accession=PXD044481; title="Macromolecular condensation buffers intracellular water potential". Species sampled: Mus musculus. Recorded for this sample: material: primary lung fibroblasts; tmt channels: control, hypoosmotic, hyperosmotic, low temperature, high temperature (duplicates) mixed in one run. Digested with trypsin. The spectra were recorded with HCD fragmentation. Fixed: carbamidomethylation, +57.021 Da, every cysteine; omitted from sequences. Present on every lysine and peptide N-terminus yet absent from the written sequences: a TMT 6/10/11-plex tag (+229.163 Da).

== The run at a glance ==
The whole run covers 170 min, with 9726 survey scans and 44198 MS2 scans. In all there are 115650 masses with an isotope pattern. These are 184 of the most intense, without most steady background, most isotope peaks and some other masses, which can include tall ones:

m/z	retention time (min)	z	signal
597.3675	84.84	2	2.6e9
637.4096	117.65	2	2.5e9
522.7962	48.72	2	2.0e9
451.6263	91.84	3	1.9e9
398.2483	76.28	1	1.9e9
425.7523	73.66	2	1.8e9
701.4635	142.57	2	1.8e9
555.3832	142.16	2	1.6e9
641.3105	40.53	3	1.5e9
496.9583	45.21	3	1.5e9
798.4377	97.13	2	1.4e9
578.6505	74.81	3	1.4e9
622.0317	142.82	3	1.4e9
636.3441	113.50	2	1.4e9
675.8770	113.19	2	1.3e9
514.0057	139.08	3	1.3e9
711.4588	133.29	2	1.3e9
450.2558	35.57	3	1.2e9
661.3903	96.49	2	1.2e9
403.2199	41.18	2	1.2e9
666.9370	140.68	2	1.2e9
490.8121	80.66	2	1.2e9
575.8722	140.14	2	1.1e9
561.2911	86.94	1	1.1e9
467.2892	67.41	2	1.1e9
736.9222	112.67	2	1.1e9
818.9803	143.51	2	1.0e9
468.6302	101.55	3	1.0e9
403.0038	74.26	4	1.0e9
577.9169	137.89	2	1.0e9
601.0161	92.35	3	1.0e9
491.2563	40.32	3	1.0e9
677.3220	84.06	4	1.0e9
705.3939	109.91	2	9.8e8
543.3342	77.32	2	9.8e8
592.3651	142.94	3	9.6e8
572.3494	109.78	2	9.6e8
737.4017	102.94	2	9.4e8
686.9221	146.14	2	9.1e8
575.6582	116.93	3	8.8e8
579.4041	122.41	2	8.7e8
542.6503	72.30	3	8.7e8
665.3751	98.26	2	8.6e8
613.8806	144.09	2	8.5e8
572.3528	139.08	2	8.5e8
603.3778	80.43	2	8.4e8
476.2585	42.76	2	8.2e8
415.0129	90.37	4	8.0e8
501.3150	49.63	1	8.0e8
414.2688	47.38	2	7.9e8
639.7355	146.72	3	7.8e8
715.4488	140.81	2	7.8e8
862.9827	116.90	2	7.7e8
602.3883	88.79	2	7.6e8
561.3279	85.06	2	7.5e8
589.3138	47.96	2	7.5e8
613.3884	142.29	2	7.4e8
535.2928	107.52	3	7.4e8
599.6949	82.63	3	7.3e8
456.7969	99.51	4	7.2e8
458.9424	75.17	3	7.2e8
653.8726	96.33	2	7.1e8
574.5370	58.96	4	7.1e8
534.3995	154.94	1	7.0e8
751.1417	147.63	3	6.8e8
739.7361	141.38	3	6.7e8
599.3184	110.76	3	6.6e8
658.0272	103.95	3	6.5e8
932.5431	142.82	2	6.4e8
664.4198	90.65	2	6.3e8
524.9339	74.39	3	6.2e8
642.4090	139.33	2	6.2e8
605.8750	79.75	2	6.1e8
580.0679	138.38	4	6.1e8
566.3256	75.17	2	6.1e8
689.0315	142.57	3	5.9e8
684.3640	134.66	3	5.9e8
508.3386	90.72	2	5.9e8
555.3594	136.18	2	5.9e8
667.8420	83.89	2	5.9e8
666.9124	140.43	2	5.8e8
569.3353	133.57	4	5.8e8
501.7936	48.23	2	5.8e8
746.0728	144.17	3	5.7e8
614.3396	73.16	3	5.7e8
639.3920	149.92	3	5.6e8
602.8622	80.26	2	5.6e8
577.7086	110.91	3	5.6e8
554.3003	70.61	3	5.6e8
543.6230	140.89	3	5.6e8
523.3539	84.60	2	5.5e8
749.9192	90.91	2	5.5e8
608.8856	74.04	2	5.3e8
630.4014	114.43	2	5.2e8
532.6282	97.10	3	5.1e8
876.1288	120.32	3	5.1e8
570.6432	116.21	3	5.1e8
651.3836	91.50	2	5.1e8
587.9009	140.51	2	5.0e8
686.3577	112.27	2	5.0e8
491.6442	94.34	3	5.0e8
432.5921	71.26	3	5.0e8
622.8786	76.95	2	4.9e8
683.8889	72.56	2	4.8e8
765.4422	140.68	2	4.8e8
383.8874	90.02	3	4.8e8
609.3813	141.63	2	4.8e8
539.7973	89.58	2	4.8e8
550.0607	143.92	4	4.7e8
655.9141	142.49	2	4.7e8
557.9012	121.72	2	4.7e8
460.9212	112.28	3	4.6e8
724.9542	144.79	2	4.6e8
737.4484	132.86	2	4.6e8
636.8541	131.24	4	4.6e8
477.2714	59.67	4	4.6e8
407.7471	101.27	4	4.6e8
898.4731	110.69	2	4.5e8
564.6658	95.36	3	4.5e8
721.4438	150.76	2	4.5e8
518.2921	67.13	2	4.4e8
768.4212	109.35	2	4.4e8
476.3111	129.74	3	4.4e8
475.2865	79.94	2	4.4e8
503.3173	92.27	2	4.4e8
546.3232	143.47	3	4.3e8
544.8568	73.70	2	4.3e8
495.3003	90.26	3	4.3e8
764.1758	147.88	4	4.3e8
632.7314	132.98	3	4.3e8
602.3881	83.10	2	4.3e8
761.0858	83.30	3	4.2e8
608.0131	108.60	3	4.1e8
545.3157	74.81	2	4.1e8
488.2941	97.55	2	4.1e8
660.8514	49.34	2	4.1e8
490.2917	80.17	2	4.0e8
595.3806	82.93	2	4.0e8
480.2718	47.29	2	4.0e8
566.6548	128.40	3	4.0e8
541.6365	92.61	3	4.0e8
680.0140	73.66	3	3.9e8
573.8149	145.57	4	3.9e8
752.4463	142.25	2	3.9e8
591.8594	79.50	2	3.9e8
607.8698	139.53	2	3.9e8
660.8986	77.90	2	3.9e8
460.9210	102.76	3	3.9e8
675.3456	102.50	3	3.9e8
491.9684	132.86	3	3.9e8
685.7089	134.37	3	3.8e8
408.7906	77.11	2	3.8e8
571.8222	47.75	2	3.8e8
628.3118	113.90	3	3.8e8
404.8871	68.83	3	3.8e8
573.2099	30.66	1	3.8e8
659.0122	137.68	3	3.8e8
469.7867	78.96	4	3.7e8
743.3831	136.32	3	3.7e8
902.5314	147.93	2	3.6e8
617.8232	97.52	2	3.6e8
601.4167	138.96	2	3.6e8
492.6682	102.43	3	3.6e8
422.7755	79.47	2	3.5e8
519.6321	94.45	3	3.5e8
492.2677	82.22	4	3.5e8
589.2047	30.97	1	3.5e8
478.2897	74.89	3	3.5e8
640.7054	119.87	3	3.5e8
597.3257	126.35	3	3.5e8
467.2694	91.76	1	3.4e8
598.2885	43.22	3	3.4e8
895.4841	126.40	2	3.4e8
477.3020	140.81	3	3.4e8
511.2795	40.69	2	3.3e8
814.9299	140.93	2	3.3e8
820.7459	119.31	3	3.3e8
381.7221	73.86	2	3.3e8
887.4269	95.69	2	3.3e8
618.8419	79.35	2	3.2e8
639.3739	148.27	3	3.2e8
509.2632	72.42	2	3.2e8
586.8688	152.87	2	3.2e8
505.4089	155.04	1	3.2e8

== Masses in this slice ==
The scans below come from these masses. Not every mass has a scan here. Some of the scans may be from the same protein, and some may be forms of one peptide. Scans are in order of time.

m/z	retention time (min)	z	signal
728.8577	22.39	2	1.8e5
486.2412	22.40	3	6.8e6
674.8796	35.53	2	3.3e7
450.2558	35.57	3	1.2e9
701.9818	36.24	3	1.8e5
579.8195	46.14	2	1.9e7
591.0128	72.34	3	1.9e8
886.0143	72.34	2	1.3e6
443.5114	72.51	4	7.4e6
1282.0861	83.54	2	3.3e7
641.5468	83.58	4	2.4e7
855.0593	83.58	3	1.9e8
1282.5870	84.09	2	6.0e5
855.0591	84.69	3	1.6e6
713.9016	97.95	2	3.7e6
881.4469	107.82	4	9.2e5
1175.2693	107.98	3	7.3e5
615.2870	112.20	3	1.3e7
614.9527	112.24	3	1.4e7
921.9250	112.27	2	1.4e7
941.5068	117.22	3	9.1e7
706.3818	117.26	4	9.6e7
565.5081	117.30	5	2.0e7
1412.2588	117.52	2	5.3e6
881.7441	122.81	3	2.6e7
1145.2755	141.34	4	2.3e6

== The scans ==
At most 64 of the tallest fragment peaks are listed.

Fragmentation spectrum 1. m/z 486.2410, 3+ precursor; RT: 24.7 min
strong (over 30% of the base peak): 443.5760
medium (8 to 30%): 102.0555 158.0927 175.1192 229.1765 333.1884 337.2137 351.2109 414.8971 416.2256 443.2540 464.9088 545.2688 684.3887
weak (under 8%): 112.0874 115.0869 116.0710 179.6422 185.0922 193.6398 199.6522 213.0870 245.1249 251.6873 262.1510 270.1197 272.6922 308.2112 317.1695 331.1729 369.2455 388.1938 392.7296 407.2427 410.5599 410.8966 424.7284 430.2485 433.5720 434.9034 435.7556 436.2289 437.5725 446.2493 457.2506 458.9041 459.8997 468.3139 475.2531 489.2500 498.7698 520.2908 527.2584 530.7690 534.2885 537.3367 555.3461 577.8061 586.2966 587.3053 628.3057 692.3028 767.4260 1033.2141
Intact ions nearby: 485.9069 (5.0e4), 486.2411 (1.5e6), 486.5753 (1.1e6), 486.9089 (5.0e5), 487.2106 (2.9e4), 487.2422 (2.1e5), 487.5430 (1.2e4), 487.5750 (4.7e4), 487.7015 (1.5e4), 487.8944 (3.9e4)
First choice: RVSEM[Oxidation]EM[Oxidation]ASR (prob. 99%)
Labelled peaks: 102.06 imm. E | 112.09 imm. R-NH3 | 158.09 y1-NH3 | 175.12 y1 | 193.64 b1 2+ | 245.12 y2-NH3 | 262.15 y2 | 333.19 y3 | 351.21 b4 2+ | 416.23 y4-CH4SO | 424.73 b5 2+ | 464.91 p-CH4SO 3+ | 468.31 b2-NH3 | 489.25 b6 2+ | 545.27 y5-CH4SO | 555.35 b3-NH3 | 684.39 b4-NH3 | 692.30 y6-CH4SO

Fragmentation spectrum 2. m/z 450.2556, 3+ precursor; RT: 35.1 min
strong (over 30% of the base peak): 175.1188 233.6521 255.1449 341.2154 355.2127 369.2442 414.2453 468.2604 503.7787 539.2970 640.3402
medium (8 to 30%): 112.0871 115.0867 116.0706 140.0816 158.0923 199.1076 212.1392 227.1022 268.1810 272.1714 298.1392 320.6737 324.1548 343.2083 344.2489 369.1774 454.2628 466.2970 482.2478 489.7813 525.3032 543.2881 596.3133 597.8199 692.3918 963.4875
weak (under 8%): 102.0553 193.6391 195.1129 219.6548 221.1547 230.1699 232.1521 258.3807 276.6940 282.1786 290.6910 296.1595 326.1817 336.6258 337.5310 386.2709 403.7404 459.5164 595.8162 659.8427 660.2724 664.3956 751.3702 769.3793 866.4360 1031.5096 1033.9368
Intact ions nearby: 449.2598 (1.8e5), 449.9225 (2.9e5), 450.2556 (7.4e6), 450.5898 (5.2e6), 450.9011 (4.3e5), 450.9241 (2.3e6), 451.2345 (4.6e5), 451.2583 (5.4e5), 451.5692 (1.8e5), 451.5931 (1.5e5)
First choice: RPPEPEAAPR (prob. 99%)
Labelled peaks: 102.06 imm. E | 112.09 imm. R-NH3 | 158.09 y1-NH3 | 175.12 y1 | 193.64 b1 2+ | 195.11 int PP | 199.11 int PE-CO | 227.10 int PE | 230.17 intact tag | 233.65 b2-NH3 2+ | 255.14 y2-NH3 | 272.17 y2 | 282.18 b3-NH3 2+ | 290.69 b3 2+ | 298.14 int PEA | 320.67 y6 2+ | 324.15 int PPE | 326.18 y3-NH3 | 343.21 y3 | 355.21 b4 2+ | 369.18 int PEAA | 386.27 b1 | 403.74 b5 2+ | 414.25 y4 | 466.30 b2-NH3 | 468.26 b6 2+ | 482.25 y9 2+ | 503.78 b7 2+ | 539.30 b8 2+ | 543.29 y5 | 640.34 y6 | 692.39 b4-NH3 | 751.37 y7-H2O | 769.38 y7 | 866.44 y8 | 963.49 y9

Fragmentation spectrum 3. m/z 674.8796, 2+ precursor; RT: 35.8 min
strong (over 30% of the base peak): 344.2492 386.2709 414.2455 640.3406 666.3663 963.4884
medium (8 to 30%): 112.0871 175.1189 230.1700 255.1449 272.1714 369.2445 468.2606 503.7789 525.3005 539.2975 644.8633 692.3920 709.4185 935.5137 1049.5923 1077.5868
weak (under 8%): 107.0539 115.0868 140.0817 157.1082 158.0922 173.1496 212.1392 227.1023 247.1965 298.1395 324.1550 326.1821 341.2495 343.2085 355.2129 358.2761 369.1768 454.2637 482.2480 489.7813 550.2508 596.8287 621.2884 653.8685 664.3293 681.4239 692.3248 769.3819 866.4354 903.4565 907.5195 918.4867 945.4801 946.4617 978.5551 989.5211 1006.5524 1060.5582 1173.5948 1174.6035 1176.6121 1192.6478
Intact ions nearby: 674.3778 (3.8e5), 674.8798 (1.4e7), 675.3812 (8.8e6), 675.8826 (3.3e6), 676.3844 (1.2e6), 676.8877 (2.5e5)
The same neutral mass as scan 2, at another charge. Shared peaks include scan 2's y2, y3, y4, y6, y7, y8, y9 and y9 2+.
First choice: RPPEPEAAPR (prob. 99%)
Labelled peaks: 112.09 imm. R-NH3 | 157.11 y1-H2O | 158.09 y1-NH3 | 175.12 y1 | 227.10 int PE | 230.17 intact tag | 255.14 y2-NH3 | 272.17 y2 | 298.14 int PEA | 324.16 int PPE | 326.18 y3-NH3 | 343.21 y3 | 358.28 a1 | 369.18 int PEAA | 386.27 b1 | 414.25 y4 | 468.26 b6 2+ | 482.25 y9 2+ | 503.78 b7 2+ | 539.30 b8 2+ | 550.25 int PPEPE | 621.29 int PPEPEA | 640.34 y6 | 666.37 p-NH3 2+ | 681.42 a4 | 692.39 b4-NH3 | 709.42 b4 | 769.38 y7 | 866.44 y8 | 907.52 a6 | 918.49 b6-NH3 | 935.51 b6 | 945.48 y9-H2O | 946.46 y9-NH3 | 963.49 y9 | 978.56 a7 | 989.52 b7-NH3 | 1006.55 b7 | 1049.59 a8 | 1060.56 b8-NH3 | 1077.59 b8

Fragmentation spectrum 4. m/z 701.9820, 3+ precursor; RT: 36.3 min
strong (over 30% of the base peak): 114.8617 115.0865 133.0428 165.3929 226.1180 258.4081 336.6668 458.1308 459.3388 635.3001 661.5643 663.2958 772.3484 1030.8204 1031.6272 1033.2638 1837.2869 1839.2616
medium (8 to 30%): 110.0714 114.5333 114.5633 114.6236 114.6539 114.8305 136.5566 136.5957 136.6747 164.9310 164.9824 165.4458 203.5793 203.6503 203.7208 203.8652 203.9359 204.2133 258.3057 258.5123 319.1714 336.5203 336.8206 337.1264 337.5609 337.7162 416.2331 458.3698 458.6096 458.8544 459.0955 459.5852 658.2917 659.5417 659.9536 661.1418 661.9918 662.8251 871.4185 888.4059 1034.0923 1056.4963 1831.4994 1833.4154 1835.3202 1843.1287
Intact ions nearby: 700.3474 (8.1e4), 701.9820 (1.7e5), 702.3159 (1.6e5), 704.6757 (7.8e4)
First choice: ADSCPQCGQVGCVHSGR (prob. 85%) or anything else (prob. 15%)
Labelled peaks: 110.07 imm. H | 133.04 imm. C(cam) | 319.17 y3 | 416.23 b2 | 635.30 a4 | 663.30 b4 | 772.35 y7 | 871.42 y8 | 888.41 b6 | 1056.50 y10

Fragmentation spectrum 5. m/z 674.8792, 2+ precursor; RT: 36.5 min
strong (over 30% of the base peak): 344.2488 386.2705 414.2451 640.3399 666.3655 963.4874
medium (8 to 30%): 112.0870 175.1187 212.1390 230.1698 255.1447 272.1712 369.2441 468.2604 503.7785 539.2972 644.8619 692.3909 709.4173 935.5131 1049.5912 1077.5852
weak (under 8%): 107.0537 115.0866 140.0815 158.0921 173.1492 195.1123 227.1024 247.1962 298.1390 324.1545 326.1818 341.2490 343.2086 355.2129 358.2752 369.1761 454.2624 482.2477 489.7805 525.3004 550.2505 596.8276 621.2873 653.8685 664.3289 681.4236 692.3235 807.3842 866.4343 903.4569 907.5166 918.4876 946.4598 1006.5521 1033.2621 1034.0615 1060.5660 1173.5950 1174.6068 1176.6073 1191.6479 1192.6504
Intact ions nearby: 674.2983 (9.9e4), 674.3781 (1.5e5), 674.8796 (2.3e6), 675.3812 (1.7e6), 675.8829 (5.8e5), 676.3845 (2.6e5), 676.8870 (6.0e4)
The same precursor as scan 3. Shared peaks include scan 3's y1, y2, y3, y4, y6, y8, y9 and y9 2+.
First choice: RPPEPEAAPR (prob. 99%)
Labelled peaks: 112.09 imm. R-NH3 | 158.09 y1-NH3 | 175.12 y1 | 195.11 int PP | 227.10 int PE | 230.17 intact tag | 255.14 y2-NH3 | 272.17 y2 | 298.14 int PEA | 324.15 int PPE | 326.18 y3-NH3 | 343.21 y3 | 358.28 a1 | 369.18 int PEAA | 386.27 b1 | 414.25 y4 | 468.26 b6 2+ | 482.25 y9 2+ | 503.78 b7 2+ | 539.30 b8 2+ | 550.25 int PPEPE | 621.29 int PPEPEA | 640.34 y6 | 666.37 p-NH3 2+ | 681.42 a4 | 692.39 b4-NH3 | 709.42 b4 | 866.43 y8 | 907.52 a6 | 918.49 b6-NH3 | 935.51 b6 | 946.46 y9-NH3 | 963.49 y9 | 1006.55 b7 | 1049.59 a8 | 1060.57 b8-NH3 | 1077.59 b8

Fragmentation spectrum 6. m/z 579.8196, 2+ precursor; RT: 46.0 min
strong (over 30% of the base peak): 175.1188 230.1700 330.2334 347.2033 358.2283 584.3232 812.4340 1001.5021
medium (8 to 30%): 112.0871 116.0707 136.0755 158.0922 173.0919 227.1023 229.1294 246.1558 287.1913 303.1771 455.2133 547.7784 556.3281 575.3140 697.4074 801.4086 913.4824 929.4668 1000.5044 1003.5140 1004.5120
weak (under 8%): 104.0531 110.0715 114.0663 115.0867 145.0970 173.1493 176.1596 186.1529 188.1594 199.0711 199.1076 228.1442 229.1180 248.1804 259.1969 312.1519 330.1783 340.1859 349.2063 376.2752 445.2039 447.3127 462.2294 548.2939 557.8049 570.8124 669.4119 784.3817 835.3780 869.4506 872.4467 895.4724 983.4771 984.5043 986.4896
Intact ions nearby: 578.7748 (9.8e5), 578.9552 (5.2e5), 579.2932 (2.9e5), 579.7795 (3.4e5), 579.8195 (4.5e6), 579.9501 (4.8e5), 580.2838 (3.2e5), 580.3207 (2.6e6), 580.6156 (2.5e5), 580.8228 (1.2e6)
First choice: GAPQ[Deamidated]LDTAR (prob. 98%)
Labelled peaks: 112.09 imm. R-NH3 | 145.10 int TA-CO | 158.09 y1-NH3 | 173.09 int TA | 175.12 y1 | 199.11 int PQ[Deamidated]-CO | 227.10 int PQ[Deamidated] | 228.14 y2-H2O | 229.12 int LD | 229.13 y2-NH3 | 230.17 intact tag | 246.16 y2 | 259.20 a1 | 287.19 b1 | 330.18 y3-NH3 | 330.23 a2 | 340.19 int PQ[Deamidated]L | 347.20 y3 | 358.23 b2 | 445.20 y4-NH3 | 455.21 int PQ[Deamidated]LD | 462.23 y4 | 556.33 a4 | 570.81 p-H2O 2+ | 575.31 y5 | 584.32 b4 | 669.41 a5 | 697.41 b5 | 784.38 y7-NH3 | 801.41 y7 | 812.43 b6 | 872.45 y8 | 895.47 b7-H2O | 913.48 b7

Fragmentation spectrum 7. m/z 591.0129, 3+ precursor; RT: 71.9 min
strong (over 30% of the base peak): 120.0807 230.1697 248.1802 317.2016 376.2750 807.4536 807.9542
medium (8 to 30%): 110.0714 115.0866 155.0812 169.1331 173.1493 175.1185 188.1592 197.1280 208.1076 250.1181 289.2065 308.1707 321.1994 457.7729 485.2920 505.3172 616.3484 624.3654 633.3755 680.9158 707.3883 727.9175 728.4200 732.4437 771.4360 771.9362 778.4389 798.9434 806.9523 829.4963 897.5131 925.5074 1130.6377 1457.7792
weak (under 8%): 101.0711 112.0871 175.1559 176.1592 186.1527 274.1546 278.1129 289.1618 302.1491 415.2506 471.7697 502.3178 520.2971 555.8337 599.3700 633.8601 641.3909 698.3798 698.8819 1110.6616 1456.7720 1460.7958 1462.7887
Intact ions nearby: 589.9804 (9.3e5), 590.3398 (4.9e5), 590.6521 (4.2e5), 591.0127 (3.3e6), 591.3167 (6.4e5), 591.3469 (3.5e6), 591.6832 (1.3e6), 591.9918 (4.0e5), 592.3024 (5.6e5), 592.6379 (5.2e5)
First choice: SPARPGFPVQEK (prob. 99%)
Labelled peaks: 101.07 imm. Q | 112.09 imm. R-NH3 | 120.08 imm. F | 230.17 intact tag | 289.21 a1 | 302.15 int PGF | 317.20 b1 | 321.20 b4 2+ | 376.28 y1 | 415.25 y5 2+ | 471.77 b7 2+ | 485.29 b3 | 505.32 y2 | 520.30 b8 2+ | 616.35 y3-NH3 | 624.37 b4-NH3 | 633.38 y3 | 633.86 b10 2+ | 641.39 b4 | 698.38 b11 2+ | 698.88 b11 2+ isotope | 727.92 y11 2+ | 728.42 y11 2+ isotope | 732.44 y4 | 778.44 b6-NH3 | 829.50 y5 | 925.51 b7-NH3 | 1130.64 y8

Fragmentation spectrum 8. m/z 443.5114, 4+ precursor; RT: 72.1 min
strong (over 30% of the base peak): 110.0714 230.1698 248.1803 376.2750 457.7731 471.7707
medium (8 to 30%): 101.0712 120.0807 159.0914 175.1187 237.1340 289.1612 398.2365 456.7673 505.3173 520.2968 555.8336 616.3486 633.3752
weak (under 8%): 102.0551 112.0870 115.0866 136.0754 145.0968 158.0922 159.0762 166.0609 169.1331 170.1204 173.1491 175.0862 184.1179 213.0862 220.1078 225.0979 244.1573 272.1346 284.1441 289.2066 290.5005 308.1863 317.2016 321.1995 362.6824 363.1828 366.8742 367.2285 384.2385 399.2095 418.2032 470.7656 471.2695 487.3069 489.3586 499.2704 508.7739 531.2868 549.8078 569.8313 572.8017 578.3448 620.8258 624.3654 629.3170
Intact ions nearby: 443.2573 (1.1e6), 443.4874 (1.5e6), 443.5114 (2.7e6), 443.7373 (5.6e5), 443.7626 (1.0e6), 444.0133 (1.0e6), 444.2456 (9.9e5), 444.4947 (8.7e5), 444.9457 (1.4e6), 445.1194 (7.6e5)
Same neutral mass as scan 7, in a different charge state and at about the same time. Recurring here: that scan's b1, b4 2+, b7 2+, b8 2+, y1, y2 and y3.
First choice: SPARPGFPVQEK (prob. 99%)
Labelled peaks: 101.07 imm. Q | 102.06 imm. E | 112.09 imm. R-NH3 | 120.08 imm. F | 230.17 intact tag | 244.16 y2-H2O 2+ | 289.21 a1 | 308.19 y3-H2O 2+ | 317.20 b1 | 321.20 b4 2+ | 376.28 y1 | 398.24 b6 2+ | 471.77 b7 2+ | 487.31 y2-H2O | 505.32 y2 | 520.30 b8 2+ | 569.83 b9 2+ | 616.35 y3-NH3 | 624.37 b4-NH3 | 633.38 y3

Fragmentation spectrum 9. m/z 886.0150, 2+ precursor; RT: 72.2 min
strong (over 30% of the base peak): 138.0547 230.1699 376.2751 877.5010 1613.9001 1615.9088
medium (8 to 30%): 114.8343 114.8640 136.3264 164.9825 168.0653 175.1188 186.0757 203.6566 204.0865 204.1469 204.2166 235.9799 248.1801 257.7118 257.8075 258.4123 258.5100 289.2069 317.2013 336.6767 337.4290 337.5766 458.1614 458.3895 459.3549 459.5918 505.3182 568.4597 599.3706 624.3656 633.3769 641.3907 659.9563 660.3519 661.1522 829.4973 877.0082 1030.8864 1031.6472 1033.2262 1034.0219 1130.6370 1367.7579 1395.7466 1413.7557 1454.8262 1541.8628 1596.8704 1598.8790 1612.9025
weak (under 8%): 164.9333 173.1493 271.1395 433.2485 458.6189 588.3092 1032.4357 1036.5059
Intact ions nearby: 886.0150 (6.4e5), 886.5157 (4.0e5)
Same neutral mass as scan 8, at another charge and at about the same time. Recurring here: that scan's b1, y1, y2 and y3.
First choice: SPARPGFPVQEK (prob. 99%)
Labelled peaks: 230.17 intact tag | 289.21 a1 | 317.20 b1 | 376.28 y1 | 505.32 y2 | 624.37 b4-NH3 | 633.38 y3 | 641.39 b4 | 829.50 y5 | 877.01 p-H2O 2+ | 877.50 p-NH3 2+ | 1130.64 y8 | 1367.76 a11 | 1395.75 b11 | 1454.83 y11

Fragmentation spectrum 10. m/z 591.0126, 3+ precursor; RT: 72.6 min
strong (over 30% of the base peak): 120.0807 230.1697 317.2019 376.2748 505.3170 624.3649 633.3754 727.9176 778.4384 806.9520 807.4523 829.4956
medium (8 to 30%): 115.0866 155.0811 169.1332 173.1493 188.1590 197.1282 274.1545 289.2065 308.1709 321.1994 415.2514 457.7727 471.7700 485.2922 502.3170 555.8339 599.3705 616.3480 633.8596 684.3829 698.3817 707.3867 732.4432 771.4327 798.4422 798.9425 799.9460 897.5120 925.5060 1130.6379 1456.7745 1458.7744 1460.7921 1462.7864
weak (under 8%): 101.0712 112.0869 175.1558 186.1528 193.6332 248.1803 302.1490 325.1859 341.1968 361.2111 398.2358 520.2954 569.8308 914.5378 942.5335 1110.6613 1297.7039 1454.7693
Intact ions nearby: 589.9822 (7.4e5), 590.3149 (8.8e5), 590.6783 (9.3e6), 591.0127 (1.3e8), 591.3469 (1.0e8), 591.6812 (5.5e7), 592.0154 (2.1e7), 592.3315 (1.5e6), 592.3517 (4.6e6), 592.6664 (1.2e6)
Same neutral mass as scan 8, at another charge. The peaks in common include that scan's b4 2+, b6 2+, b7 2+, b8 2+, b9 2+, y1, y2 and y3.
First choice: SPARPGFPVQEK (prob. 99%)
Labelled peaks: 101.07 imm. Q | 112.09 imm. R-NH3 | 120.08 imm. F | 155.08 int PG | 169.13 int PV-CO | 197.13 int PV | 230.17 intact tag | 289.21 a1 | 302.15 int PGF | 317.20 b1 | 321.20 b4 2+ | 325.19 int PVQ | 361.21 b5-NH3 2+ | 376.27 y1 | 398.24 b6 2+ | 415.25 y5 2+ | 471.77 b7 2+ | 485.29 b3 | 505.32 y2 | 520.30 b8 2+ | 569.83 b9 2+ | 616.35 y3-NH3 | 624.36 b4-NH3 | 633.38 y3 | 633.86 b10 2+ | 698.38 b11 2+ | 727.92 y11 2+ | 732.44 y4 | 778.44 b6-NH3 | 829.50 y5 | 914.54 a7 | 925.51 b7-NH3 | 942.53 b7 | 1130.64 y8

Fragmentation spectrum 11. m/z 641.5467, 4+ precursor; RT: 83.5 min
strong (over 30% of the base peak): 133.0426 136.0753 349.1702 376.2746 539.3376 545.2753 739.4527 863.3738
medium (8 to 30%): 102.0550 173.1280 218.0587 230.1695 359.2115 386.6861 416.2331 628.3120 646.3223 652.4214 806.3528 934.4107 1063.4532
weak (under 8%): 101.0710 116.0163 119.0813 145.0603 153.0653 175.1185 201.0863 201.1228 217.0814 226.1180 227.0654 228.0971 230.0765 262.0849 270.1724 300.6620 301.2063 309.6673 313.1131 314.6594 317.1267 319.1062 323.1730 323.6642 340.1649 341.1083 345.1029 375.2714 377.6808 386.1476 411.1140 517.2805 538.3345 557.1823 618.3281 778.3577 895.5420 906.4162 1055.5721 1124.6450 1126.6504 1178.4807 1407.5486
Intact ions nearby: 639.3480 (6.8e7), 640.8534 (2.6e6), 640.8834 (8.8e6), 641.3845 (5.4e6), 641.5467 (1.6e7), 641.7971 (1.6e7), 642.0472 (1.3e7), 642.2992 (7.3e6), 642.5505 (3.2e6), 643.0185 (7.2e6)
First choice: EGETCGAEDNDTCGVSLYK (prob. 99%)
Labelled peaks: 102.06 imm. E | 133.04 imm. C(cam) | 136.08 imm. Y | 173.13 int SL-CO | 201.09 int AE | 201.12 int SL | 217.08 int DT | 218.06 int CG | 230.08 int DN | 230.17 intact tag | 262.08 int TC | 270.17 y2 2+ | 317.13 int CGV | 319.11 int TCG | 345.10 int DND | 359.21 b1 | 376.27 y1 | 416.23 b2 | 517.28 a3 | 539.34 y2 | 545.28 b3 | 618.33 a4 | 628.31 b4-H2O | 646.32 b4 | 652.42 y3 | 739.45 y4 | 778.36 a5 | 806.35 b5 | 863.37 b6 | 895.54 y6 | 906.42 a7 | 934.41 b7 | 1055.57 y7 | 1063.45 b8 | 1178.48 b9 | 1407.55 b11

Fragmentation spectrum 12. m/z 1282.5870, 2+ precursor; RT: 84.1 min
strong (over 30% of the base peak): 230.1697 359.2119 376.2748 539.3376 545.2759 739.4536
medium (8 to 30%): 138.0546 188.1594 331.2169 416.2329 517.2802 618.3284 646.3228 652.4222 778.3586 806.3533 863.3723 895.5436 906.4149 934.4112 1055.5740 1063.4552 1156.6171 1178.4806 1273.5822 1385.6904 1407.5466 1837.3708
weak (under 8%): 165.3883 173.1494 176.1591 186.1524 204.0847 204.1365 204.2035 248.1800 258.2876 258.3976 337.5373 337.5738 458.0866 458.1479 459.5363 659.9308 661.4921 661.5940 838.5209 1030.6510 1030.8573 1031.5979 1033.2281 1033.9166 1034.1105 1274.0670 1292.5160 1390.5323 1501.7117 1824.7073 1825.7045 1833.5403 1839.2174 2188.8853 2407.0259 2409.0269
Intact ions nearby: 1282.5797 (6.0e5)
First choice: EGETCGAEDNDTCGVSLYK selected as M+1 (prob. 99%)
Labelled peaks: 230.17 intact tag | 331.22 a1 | 359.21 b1 | 376.27 y1 | 416.23 b2 | 517.28 a3 | 539.34 y2 | 545.28 b3 | 618.33 a4 | 646.32 b4 | 652.42 y3 | 739.45 y4 | 778.36 a5 | 806.35 b5 | 838.52 y5 | 863.37 b6 | 895.54 y6 | 906.41 a7 | 934.41 b7 | 1055.57 y7 | 1063.46 b8 | 1156.62 y8 | 1178.48 b9 | 1273.58 p-NH3 2+ | 1292.52 b10 | 1385.69 y10 | 1390.53 b11-NH3 | 1407.55 b11 | 1824.71 b15 | 1825.70 b15 isotope

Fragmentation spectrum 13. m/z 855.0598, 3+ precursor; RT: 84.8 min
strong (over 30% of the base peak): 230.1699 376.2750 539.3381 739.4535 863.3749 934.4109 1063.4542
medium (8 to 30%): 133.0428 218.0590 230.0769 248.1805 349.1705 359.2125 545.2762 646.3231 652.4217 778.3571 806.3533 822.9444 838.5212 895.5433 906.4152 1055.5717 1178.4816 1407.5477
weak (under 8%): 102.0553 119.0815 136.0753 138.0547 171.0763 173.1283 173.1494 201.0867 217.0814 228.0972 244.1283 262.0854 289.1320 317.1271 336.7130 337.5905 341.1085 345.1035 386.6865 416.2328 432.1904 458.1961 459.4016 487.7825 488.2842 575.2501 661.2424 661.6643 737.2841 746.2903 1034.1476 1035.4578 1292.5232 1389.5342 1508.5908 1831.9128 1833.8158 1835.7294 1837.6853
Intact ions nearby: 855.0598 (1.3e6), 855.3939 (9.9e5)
The same neutral mass as scan 11, at another charge. The peaks in common include scan 11's b9, b11, y1, y2, y3, y4, y6 and y7.
First choice: EGETCGAEDNDTCGVSLYK (prob. 99%)
Labelled peaks: 102.06 imm. E | 133.04 imm. C(cam) | 136.08 imm. Y | 201.09 int AE | 217.08 int DT | 218.06 int CG | 230.08 int DN | 230.17 intact tag | 244.13 int GVS | 262.09 int TC | 317.13 int CGV | 345.10 int DND | 359.21 b1 | 376.28 y1 | 416.23 b2 | 539.34 y2 | 545.28 b3 | 646.32 b4 | 652.42 y3 | 739.45 y4 | 778.36 a5 | 806.35 b5 | 838.52 y5 | 863.37 b6 | 895.54 y6 | 906.42 a7 | 934.41 b7 | 1035.46 a8 | 1055.57 y7 | 1063.45 b8 | 1178.48 b9 | 1292.52 b10 | 1389.53 b11-H2O | 1407.55 b11 | 1508.59 b12

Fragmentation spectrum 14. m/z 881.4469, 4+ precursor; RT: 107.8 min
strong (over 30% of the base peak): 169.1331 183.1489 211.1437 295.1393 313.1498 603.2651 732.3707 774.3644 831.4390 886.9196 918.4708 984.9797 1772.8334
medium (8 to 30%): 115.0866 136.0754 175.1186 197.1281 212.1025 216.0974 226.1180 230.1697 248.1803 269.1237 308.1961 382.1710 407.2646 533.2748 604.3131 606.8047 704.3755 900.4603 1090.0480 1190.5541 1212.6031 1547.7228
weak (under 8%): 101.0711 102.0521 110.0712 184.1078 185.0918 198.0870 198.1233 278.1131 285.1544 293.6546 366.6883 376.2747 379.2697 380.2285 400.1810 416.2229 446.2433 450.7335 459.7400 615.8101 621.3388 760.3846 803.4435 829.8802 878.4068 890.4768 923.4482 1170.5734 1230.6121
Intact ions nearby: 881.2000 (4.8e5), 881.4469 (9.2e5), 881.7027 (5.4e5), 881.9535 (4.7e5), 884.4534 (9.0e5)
First choice: SESAQVSPNTIPLPVPQPNTCKDNGPCR selected as M+1 (prob. 90%)
Labelled peaks: 101.07 imm. Q | 169.13 int PV-CO | 175.12 y1 | 183.15 int IP-CO | 184.11 int PN-CO | 185.09 int SP | 197.13 int PV | 198.09 int NT-H2O | 198.12 int PQ-CO | 211.14 int IP | 212.10 int PN | 216.10 int NT | 226.12 int PQ | 230.17 intact tag | 269.12 int NGP | 295.14 int PNT-H2O | 308.20 int PLP | 313.15 int PNT | 400.18 int SPNT | 407.26 int PLPV | 446.24 b2 | 533.27 b3 | 603.27 y5 | 604.31 b4 | 704.38 a5 | 732.37 b5 | 774.36 y11 2+ | 803.44 a6 | 829.88 y12-NH3 2+ | 831.44 b6 | 878.41 y13-NH3 2+ | 886.92 y13 2+ | 890.48 a7 | 900.46 b7-H2O | 918.47 b7 | 984.98 y15 2+ | 1090.05 y17 2+ | 1212.60 b10-H2O | 1230.61 b10 | 1547.72 y11 | 1772.83 y13

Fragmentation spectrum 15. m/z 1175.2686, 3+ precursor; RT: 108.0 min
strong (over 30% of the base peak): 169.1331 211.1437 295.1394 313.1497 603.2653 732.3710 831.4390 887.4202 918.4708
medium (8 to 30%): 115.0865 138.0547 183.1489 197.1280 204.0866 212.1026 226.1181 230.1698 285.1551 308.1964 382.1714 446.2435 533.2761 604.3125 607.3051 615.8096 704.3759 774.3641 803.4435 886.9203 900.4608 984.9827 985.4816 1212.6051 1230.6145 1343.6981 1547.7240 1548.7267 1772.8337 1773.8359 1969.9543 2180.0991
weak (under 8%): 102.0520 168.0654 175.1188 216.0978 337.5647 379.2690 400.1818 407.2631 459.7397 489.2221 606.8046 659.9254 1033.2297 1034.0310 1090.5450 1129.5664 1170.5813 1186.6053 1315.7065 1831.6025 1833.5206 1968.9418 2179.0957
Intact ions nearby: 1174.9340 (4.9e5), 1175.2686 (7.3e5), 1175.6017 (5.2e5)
First choice: SESAQVSPNTIPLPVPQPNTCKDNGPCR selected as M+2 (prob. 99%)
Labelled peaks: 169.13 int PV-CO | 175.12 y1 | 183.15 int IP-CO | 197.13 int PV | 211.14 int IP | 212.10 int PN | 216.10 int NT | 226.12 int PQ | 230.17 intact tag | 295.14 int PNT-H2O | 308.20 int PLP | 313.15 int PNT | 400.18 int SPNT | 407.26 int PLPV | 446.24 b2 | 489.22 y4 | 533.28 b3 | 603.27 y5 | 604.31 b4 | 704.38 a5 | 732.37 b5 | 774.36 y11 2+ | 803.44 a6 | 831.44 b6 | 886.92 y13 2+ | 887.42 y13 2+ isotope | 900.46 b7-H2O | 918.47 b7 | 984.98 y15 2+ | 985.48 y15 2+ isotope | 1129.57 b9 | 1212.61 b10-H2O | 1230.61 b10 | 1315.71 a11 | 1343.70 b11 | 1547.72 y11 | 1548.73 y11 isotope | 1772.83 y13 | 1773.84 y13 isotope | 1968.94 y15 | 1969.95 y15 isotope | 2179.10 y17 | 2180.10 y17 isotope

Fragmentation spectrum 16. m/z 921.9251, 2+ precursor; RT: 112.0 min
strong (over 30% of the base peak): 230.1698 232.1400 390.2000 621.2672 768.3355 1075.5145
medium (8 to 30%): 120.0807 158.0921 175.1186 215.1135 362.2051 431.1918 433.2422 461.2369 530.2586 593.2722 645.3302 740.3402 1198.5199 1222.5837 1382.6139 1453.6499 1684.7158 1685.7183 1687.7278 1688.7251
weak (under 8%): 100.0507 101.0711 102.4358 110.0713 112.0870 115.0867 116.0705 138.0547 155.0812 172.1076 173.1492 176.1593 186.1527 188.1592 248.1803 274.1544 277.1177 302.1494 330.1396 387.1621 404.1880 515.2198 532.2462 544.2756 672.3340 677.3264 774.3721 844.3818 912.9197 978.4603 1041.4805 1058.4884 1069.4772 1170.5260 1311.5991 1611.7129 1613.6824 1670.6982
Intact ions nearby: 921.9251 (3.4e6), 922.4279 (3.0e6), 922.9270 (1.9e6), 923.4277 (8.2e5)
First choice: CACFPGFELQGDGR (prob. 99%)
Labelled peaks: 101.07 imm. Q | 112.09 imm. R-NH3 | 120.08 imm. F | 155.08 int PG | 158.09 y1-NH3 | 175.12 y1 | 215.11 y2-NH3 | 230.17 intact tag | 232.14 y2 | 277.12 int FE | 302.15 int FPG | 330.14 y3-NH3 | 362.21 a1 | 387.16 y4-NH3 | 390.20 b1 | 404.19 y4 | 431.19 int PGFE | 433.24 a2 | 461.24 b2 | 515.22 y5-NH3 | 532.25 y5 | 544.28 int PGFEL | 593.27 a3 | 621.27 b3 | 645.33 y6 | 672.33 int PGFELQ | 740.34 a4 | 768.34 b4 | 774.37 y7 | 912.92 p-H2O 2+ | 978.46 y9 | 1041.48 a7 | 1058.49 y10-NH3 | 1069.48 b7 | 1075.51 y10 | 1170.53 a8 | 1198.52 b8 | 1222.58 y11 | 1311.60 b9 | 1382.61 y12 | 1453.65 y13 | 1611.71 b12

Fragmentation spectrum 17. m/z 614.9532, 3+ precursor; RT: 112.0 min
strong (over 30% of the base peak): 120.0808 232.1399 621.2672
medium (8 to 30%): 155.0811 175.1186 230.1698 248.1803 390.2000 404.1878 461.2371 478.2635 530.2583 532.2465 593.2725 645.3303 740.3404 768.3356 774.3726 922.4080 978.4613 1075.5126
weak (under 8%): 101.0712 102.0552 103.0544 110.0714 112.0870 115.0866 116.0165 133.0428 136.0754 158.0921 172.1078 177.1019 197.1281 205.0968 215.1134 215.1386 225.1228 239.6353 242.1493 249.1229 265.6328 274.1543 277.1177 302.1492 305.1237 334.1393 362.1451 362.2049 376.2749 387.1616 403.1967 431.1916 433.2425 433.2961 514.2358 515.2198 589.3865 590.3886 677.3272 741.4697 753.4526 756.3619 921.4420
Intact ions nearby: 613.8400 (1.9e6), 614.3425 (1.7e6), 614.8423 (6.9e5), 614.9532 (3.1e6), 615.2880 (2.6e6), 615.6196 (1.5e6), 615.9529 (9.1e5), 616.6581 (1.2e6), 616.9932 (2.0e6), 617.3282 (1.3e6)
The same neutral mass as scan 16, at another charge and at about the same time. Shared peaks include that scan's y1, y2, y4, y5, y6, y7, y9 and y10.
First choice: CACFPGFELQGDGR (prob. 99%)
Labelled peaks: 101.07 imm. Q | 102.06 imm. E | 112.09 imm. R-NH3 | 120.08 imm. F | 133.04 imm. C(cam) | 155.08 int PG | 158.09 y1-NH3 | 175.12 y1 | 177.10 int GF-CO | 205.10 int GF | 215.11 y2-NH3 | 230.17 intact tag | 232.14 y2 | 242.15 int LQ | 249.12 int FE-CO | 277.12 int FE | 302.15 int FPG | 334.14 int GFE | 362.20 a1 | 387.16 y4-NH3 | 390.20 b1 | 404.19 y4 | 431.19 int PGFE | 433.24 a2 | 461.24 b2 | 514.24 y5-H2O | 515.22 y5-NH3 | 532.25 y5 | 593.27 a3 | 621.27 b3 | 645.33 y6 | 740.34 a4 | 756.36 y7-H2O | 768.34 b4 | 774.37 y7 | 921.44 y8 | 922.41 b6 | 978.46 y9 | 1075.51 y10

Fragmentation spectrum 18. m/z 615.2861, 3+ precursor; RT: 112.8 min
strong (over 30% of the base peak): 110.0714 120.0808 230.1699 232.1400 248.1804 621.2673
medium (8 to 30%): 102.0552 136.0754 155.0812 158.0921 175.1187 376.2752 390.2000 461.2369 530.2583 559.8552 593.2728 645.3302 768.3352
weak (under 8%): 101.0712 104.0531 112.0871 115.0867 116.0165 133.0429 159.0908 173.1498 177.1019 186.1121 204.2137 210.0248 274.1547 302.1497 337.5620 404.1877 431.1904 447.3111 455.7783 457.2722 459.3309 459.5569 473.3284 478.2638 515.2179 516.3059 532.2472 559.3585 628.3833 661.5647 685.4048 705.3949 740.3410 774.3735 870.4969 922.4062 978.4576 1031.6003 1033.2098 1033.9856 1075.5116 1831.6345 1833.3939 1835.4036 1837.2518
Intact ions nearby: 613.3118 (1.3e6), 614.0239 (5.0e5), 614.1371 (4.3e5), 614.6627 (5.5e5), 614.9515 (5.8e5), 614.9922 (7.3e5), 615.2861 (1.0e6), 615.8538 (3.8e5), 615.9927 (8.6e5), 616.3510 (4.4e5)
First choice: CACFPGFELQGDGR selected as M+1 (prob. 99%)
Labelled peaks: 101.07 imm. Q | 102.06 imm. E | 112.09 imm. R-NH3 | 120.08 imm. F | 133.04 imm. C(cam) | 155.08 int PG | 158.09 y1-NH3 | 175.12 y1 | 230.17 intact tag | 232.14 y2 | 302.15 int FPG | 390.20 b1 | 404.19 y4 | 431.19 int PGFE | 461.24 b2 | 515.22 y5-NH3 | 532.25 y5 | 593.27 a3 | 621.27 b3 | 645.33 y6 | 740.34 a4 | 768.34 b4 | 774.37 y7 | 922.41 b6 | 978.46 y9 | 1075.51 y10

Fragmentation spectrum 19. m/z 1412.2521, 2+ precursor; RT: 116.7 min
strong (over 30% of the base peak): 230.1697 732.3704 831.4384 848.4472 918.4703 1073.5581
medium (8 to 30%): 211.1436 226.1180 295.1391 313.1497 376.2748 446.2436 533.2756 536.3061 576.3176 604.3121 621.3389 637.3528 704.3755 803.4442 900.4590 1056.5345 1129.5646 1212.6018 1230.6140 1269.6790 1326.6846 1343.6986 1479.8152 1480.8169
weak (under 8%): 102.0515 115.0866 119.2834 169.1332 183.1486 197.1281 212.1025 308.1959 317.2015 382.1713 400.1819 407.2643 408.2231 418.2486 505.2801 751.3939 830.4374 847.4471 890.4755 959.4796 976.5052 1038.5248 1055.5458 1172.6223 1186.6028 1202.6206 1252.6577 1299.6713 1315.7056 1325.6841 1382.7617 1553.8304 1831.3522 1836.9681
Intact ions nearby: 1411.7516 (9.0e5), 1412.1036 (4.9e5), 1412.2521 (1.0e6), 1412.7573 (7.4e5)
First choice: SESAQVSPNTIPLPVPQPNTCK selected as M+1 (prob. 99%)
Labelled peaks: 169.13 int PV-CO | 183.15 int IP-CO | 197.13 int PV | 211.14 int IP | 212.10 int PN | 226.12 int PQ | 230.17 intact tag | 295.14 int PNT-H2O | 308.20 int PLP | 313.15 int PNT | 317.20 b1 | 376.27 y1 | 400.18 int SPNT | 407.26 int PLPV | 418.25 a2 | 446.24 b2 | 505.28 a3 | 533.28 b3 | 536.31 y2 | 576.32 a4 | 604.31 b4 | 637.35 y3 | 704.38 a5 | 732.37 b5 | 751.39 y4 | 803.44 a6 | 830.44 y5-H2O | 831.44 b6 | 848.45 y5 | 890.48 a7 | 900.46 b7-H2O | 918.47 b7 | 959.48 y6-NH3 | 976.51 y6 | 1055.55 y7-H2O | 1056.53 y7-NH3 | 1073.56 y7 | 1129.56 b9 | 1172.62 y8 | 1202.62 a10 | 1212.60 b10-H2O | 1230.61 b10 | 1252.66 y9-NH3 | 1269.68 y9 | 1315.71 a11 | 1325.68 b11-H2O | 1326.68 b11-H2O isotope | 1343.70 b11 | 1382.76 y10 | 1479.82 y11 | 1480.82 y11 isotope | 1553.83 b13

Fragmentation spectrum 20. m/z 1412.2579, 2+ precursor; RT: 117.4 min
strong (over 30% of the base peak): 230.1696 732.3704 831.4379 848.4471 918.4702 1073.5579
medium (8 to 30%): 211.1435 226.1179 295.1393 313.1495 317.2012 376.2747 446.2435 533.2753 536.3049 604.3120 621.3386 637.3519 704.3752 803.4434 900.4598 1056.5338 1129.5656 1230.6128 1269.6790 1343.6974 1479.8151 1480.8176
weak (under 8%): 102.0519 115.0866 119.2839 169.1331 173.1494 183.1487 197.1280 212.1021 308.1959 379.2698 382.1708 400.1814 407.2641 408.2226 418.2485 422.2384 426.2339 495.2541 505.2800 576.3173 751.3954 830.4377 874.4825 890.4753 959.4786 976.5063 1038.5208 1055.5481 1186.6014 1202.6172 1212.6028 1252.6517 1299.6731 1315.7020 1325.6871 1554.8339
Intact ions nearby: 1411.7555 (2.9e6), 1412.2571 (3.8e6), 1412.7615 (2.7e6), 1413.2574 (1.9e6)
First choice: SESAQVSPNTIPLPVPQPNTCK selected as M+1 (prob. 99%)
Labelled peaks: 169.13 int PV-CO | 183.15 int IP-CO | 197.13 int PV | 211.14 int IP | 212.10 int PN | 226.12 int PQ | 230.17 intact tag | 295.14 int PNT-H2O | 308.20 int PLP | 313.15 int PNT | 317.20 b1 | 376.27 y1 | 400.18 int SPNT | 407.26 int PLPV | 418.25 a2 | 422.24 int PVPQ | 426.23 int PNTI | 446.24 b2 | 505.28 a3 | 533.28 b3 | 536.30 y2 | 576.32 a4 | 604.31 b4 | 637.35 y3 | 704.38 a5 | 732.37 b5 | 751.40 y4 | 803.44 a6 | 830.44 y5-H2O | 831.44 b6 | 848.45 y5 | 890.48 a7 | 900.46 b7-H2O | 918.47 b7 | 959.48 y6-NH3 | 976.51 y6 | 1055.55 y7-H2O | 1056.53 y7-NH3 | 1073.56 y7 | 1129.57 b9 | 1202.62 a10 | 1212.60 b10-H2O | 1230.61 b10 | 1252.65 y9-NH3 | 1269.68 y9 | 1315.70 a11 | 1325.69 b11-H2O | 1343.70 b11 | 1479.82 y11 | 1480.82 y11 isotope

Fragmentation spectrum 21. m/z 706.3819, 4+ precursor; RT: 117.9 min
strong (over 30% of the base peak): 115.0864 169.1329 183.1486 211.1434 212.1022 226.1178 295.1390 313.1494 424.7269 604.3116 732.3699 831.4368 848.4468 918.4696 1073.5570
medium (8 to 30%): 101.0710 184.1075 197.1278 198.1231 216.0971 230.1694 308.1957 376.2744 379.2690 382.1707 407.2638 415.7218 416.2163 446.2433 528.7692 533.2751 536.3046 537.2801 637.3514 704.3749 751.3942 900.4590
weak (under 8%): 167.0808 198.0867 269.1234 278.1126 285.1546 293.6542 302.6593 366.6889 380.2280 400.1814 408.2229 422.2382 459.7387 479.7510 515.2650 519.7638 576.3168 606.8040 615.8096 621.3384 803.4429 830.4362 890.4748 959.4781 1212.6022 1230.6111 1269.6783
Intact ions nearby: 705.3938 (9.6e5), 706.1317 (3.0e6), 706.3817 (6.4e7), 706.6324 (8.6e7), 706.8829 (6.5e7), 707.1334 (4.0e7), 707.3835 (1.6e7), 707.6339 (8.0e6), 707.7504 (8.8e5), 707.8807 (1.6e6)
First choice: SESAQVSPNTIPLPVPQPNTCK (prob. 99%)
Labelled peaks: 101.07 imm. Q | 169.13 int PV-CO | 183.15 int IP-CO | 184.11 int PN-CO | 197.13 int PV | 198.09 int NT-H2O | 198.12 int PQ-CO | 211.14 int IP | 212.10 int PN | 216.10 int NT | 226.12 int PQ | 230.17 intact tag | 295.14 int PNT-H2O | 308.20 int PLP | 313.15 int PNT | 376.27 y1 | 400.18 int SPNT | 407.26 int PLPV | 415.72 y5-H2O 2+ | 416.22 y5-NH3 2+ | 422.24 int PVPQ | 424.73 y5 2+ | 446.24 b2 | 479.75 y6-H2O 2+ | 515.27 b3-H2O | 528.77 y7-NH3 2+ | 533.28 b3 | 536.30 y2 | 537.28 y7 2+ | 576.32 a4 | 604.31 b4 | 637.35 y3 | 704.37 a5 | 732.37 b5 | 751.39 y4 | 803.44 a6 | 830.44 y5-H2O | 831.44 b6 | 848.45 y5 | 890.47 a7 | 900.46 b7-H2O | 918.47 b7 | 959.48 y6-NH3 | 1073.56 y7 | 1212.60 b10-H2O | 1230.61 b10 | 1269.68 y9

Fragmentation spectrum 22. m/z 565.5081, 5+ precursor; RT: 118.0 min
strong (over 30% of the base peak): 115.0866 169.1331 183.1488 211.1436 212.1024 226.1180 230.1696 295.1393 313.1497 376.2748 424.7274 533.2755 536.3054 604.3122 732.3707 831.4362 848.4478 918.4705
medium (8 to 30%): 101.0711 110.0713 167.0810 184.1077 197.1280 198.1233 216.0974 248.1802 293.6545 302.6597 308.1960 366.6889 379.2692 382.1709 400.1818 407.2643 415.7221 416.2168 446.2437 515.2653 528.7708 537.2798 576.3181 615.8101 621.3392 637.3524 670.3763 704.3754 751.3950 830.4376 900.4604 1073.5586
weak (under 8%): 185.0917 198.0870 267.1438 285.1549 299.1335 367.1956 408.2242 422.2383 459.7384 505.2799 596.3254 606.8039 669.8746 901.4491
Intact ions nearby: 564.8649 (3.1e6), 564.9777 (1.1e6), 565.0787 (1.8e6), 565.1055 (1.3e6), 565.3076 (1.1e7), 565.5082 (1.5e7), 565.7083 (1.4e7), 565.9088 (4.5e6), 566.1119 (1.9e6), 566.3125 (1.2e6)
First choice: SESAQVSPNTIPLPVPQPNTCK selected as M+1 (prob. 99%)
Labelled peaks: 101.07 imm. Q | 167.08 int SP-H2O | 169.13 int PV-CO | 183.15 int IP-CO | 184.11 int PN-CO | 185.09 int SP | 197.13 int PV | 198.09 int NT-H2O | 198.12 int PQ-CO | 211.14 int IP | 212.10 int PN | 216.10 int NT | 226.12 int PQ | 230.17 intact tag | 295.14 int PNT-H2O | 299.13 int SPN | 308.20 int PLP | 313.15 int PNT | 367.20 y4-H2O 2+ | 376.27 y1 | 400.18 int SPNT | 407.26 int PLPV | 415.72 y5-H2O 2+ | 416.22 y5-NH3 2+ | 422.24 int PVPQ | 424.73 y5 2+ | 446.24 b2 | 505.28 a3 | 515.27 b3-H2O | 528.77 y7-NH3 2+ | 533.28 b3 | 536.31 y2 | 537.28 y7 2+ | 576.32 a4 | 604.31 b4 | 637.35 y3 | 704.38 a5 | 732.37 b5 | 751.40 y4 | 830.44 y5-H2O | 831.44 b6 | 848.45 y5 | 900.46 b7-H2O | 901.45 b7-NH3 | 918.47 b7 | 1073.56 y7

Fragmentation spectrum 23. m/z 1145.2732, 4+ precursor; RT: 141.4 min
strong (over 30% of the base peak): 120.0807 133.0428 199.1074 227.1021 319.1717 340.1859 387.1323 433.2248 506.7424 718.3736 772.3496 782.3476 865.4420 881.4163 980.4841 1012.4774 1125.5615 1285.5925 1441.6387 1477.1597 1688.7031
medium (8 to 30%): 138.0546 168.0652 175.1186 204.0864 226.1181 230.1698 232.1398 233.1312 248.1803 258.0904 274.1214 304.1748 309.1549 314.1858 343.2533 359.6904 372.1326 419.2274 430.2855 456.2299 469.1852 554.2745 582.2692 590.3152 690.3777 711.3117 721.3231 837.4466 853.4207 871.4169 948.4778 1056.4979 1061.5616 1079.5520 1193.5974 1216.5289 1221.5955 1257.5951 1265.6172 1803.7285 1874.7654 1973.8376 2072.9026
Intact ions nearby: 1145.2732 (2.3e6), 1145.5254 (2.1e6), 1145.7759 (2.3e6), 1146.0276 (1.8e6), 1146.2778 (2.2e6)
First choice: ISCQFM[Oxidation]LCPELPPNCIEAVVVADSCPQCGQVGCVHSGR selected as M+1 (prob. 90%) or ISCQFM[Oxidation]LCPELPPN[Deamidated]CIEAVVVADSCPQCGQVGCVHSGR (prob. 5%)
Labelled peaks for the leading candidate: 120.08 imm. F | 133.04 imm. C(cam) | 175.12 y1 | 199.11 int PE-CO | 226.12 int PQ | 227.10 int PE | 230.17 intact tag | 232.14 y2 | 258.09 int CP | 274.12 int LC | 309.15 int PPN | 319.17 y3 | 340.19 int PEL | 343.25 b1 | 372.13 int PNC | 387.13 int CPE | 430.29 b2 | 456.23 y4 | 469.19 int PPNC | 582.27 int PPNCI | 590.32 b3 | 690.38 a4 | 711.31 int PPNCIE | 718.37 b4 | 721.32 y13 2+ | 772.35 y7 | 837.45 a5 | 865.44 b5 | 871.42 y8 | 948.48 b6-CH4SO | 1012.48 b6 | 1056.50 y10 | 1061.56 b7-CH4SO | 1125.56 b7 | 1216.53 y11 | 1221.60 b8-CH4SO | 1257.60 a8 | 1285.59 b8 | 1441.64 y13 | 1477.16 y27 2+ | 1688.70 y15 | 1803.73 y16 | 1874.77 y17 | 1973.84 y18 | 2072.90 y19

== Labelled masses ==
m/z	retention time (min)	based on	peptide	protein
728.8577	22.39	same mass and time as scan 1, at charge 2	RVSEM[Oxidation]EM[Oxidation]ASR	Fbln2
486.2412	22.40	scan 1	RVSEM[Oxidation]EM[Oxidation]ASR	Fbln2
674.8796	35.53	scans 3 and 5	RPPEPEAAPR	Fbln2
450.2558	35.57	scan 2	RPPEPEAAPR	Fbln2
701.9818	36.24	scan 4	ADSCPQCGQVGCVHSGR	Fbln2
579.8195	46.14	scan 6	GAPQ[Deamidated]LDTAR	Fbln2
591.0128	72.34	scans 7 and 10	SPARPGFPVQEK	Fbln2
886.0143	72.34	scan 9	SPARPGFPVQEK	Fbln2
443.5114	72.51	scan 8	SPARPGFPVQEK	Fbln2
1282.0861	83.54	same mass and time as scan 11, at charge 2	EGETCGAEDNDTCGVSLYK	Fbln2
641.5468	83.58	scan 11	EGETCGAEDNDTCGVSLYK	Fbln2
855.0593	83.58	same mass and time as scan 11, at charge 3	EGETCGAEDNDTCGVSLYK	Fbln2
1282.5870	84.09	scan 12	EGETCGAEDNDTCGVSLYK selected as M+1	Fbln2
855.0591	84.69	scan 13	EGETCGAEDNDTCGVSLYK	Fbln2
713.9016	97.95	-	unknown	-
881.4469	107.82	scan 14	SESAQVSPNTIPLPVPQPNTCKDNGPCR selected as M+1	Fbln2
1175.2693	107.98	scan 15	SESAQVSPNTIPLPVPQPNTCKDNGPCR selected as M+2	Fbln2
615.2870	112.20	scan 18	CACFPGFELQGDGR selected as M+1	Fbln2
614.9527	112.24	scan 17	CACFPGFELQGDGR	Fbln2
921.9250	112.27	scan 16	CACFPGFELQGDGR	Fbln2
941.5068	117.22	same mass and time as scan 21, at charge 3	SESAQVSPNTIPLPVPQPNTCK	Fbln2
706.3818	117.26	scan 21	SESAQVSPNTIPLPVPQPNTCK	Fbln2
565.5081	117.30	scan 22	SESAQVSPNTIPLPVPQPNTCK selected as M+1	Fbln2
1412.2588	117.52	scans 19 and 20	SESAQVSPNTIPLPVPQPNTCK selected as M+1	Fbln2
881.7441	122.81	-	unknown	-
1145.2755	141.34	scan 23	ISCQFM[Oxidation]LCPELPPNCIEAVVVADSCPQCGQVGCVHSGR selected as M+1	Fbln2

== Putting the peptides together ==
- Scans 1, 2, 3, 4, 5, 6, 7, 8, 9, 10, 11, 12, 13, 14, 15, 16, 17, 18, 19, 20, 21, 22 and 23: 10 peptides of Fibulin-2 (Fbln2, P37889). These scans cover residues 106-143, 303-314, 488-506, 556-575, 619-632, 639-647 and 653-680 of its 1221 residues.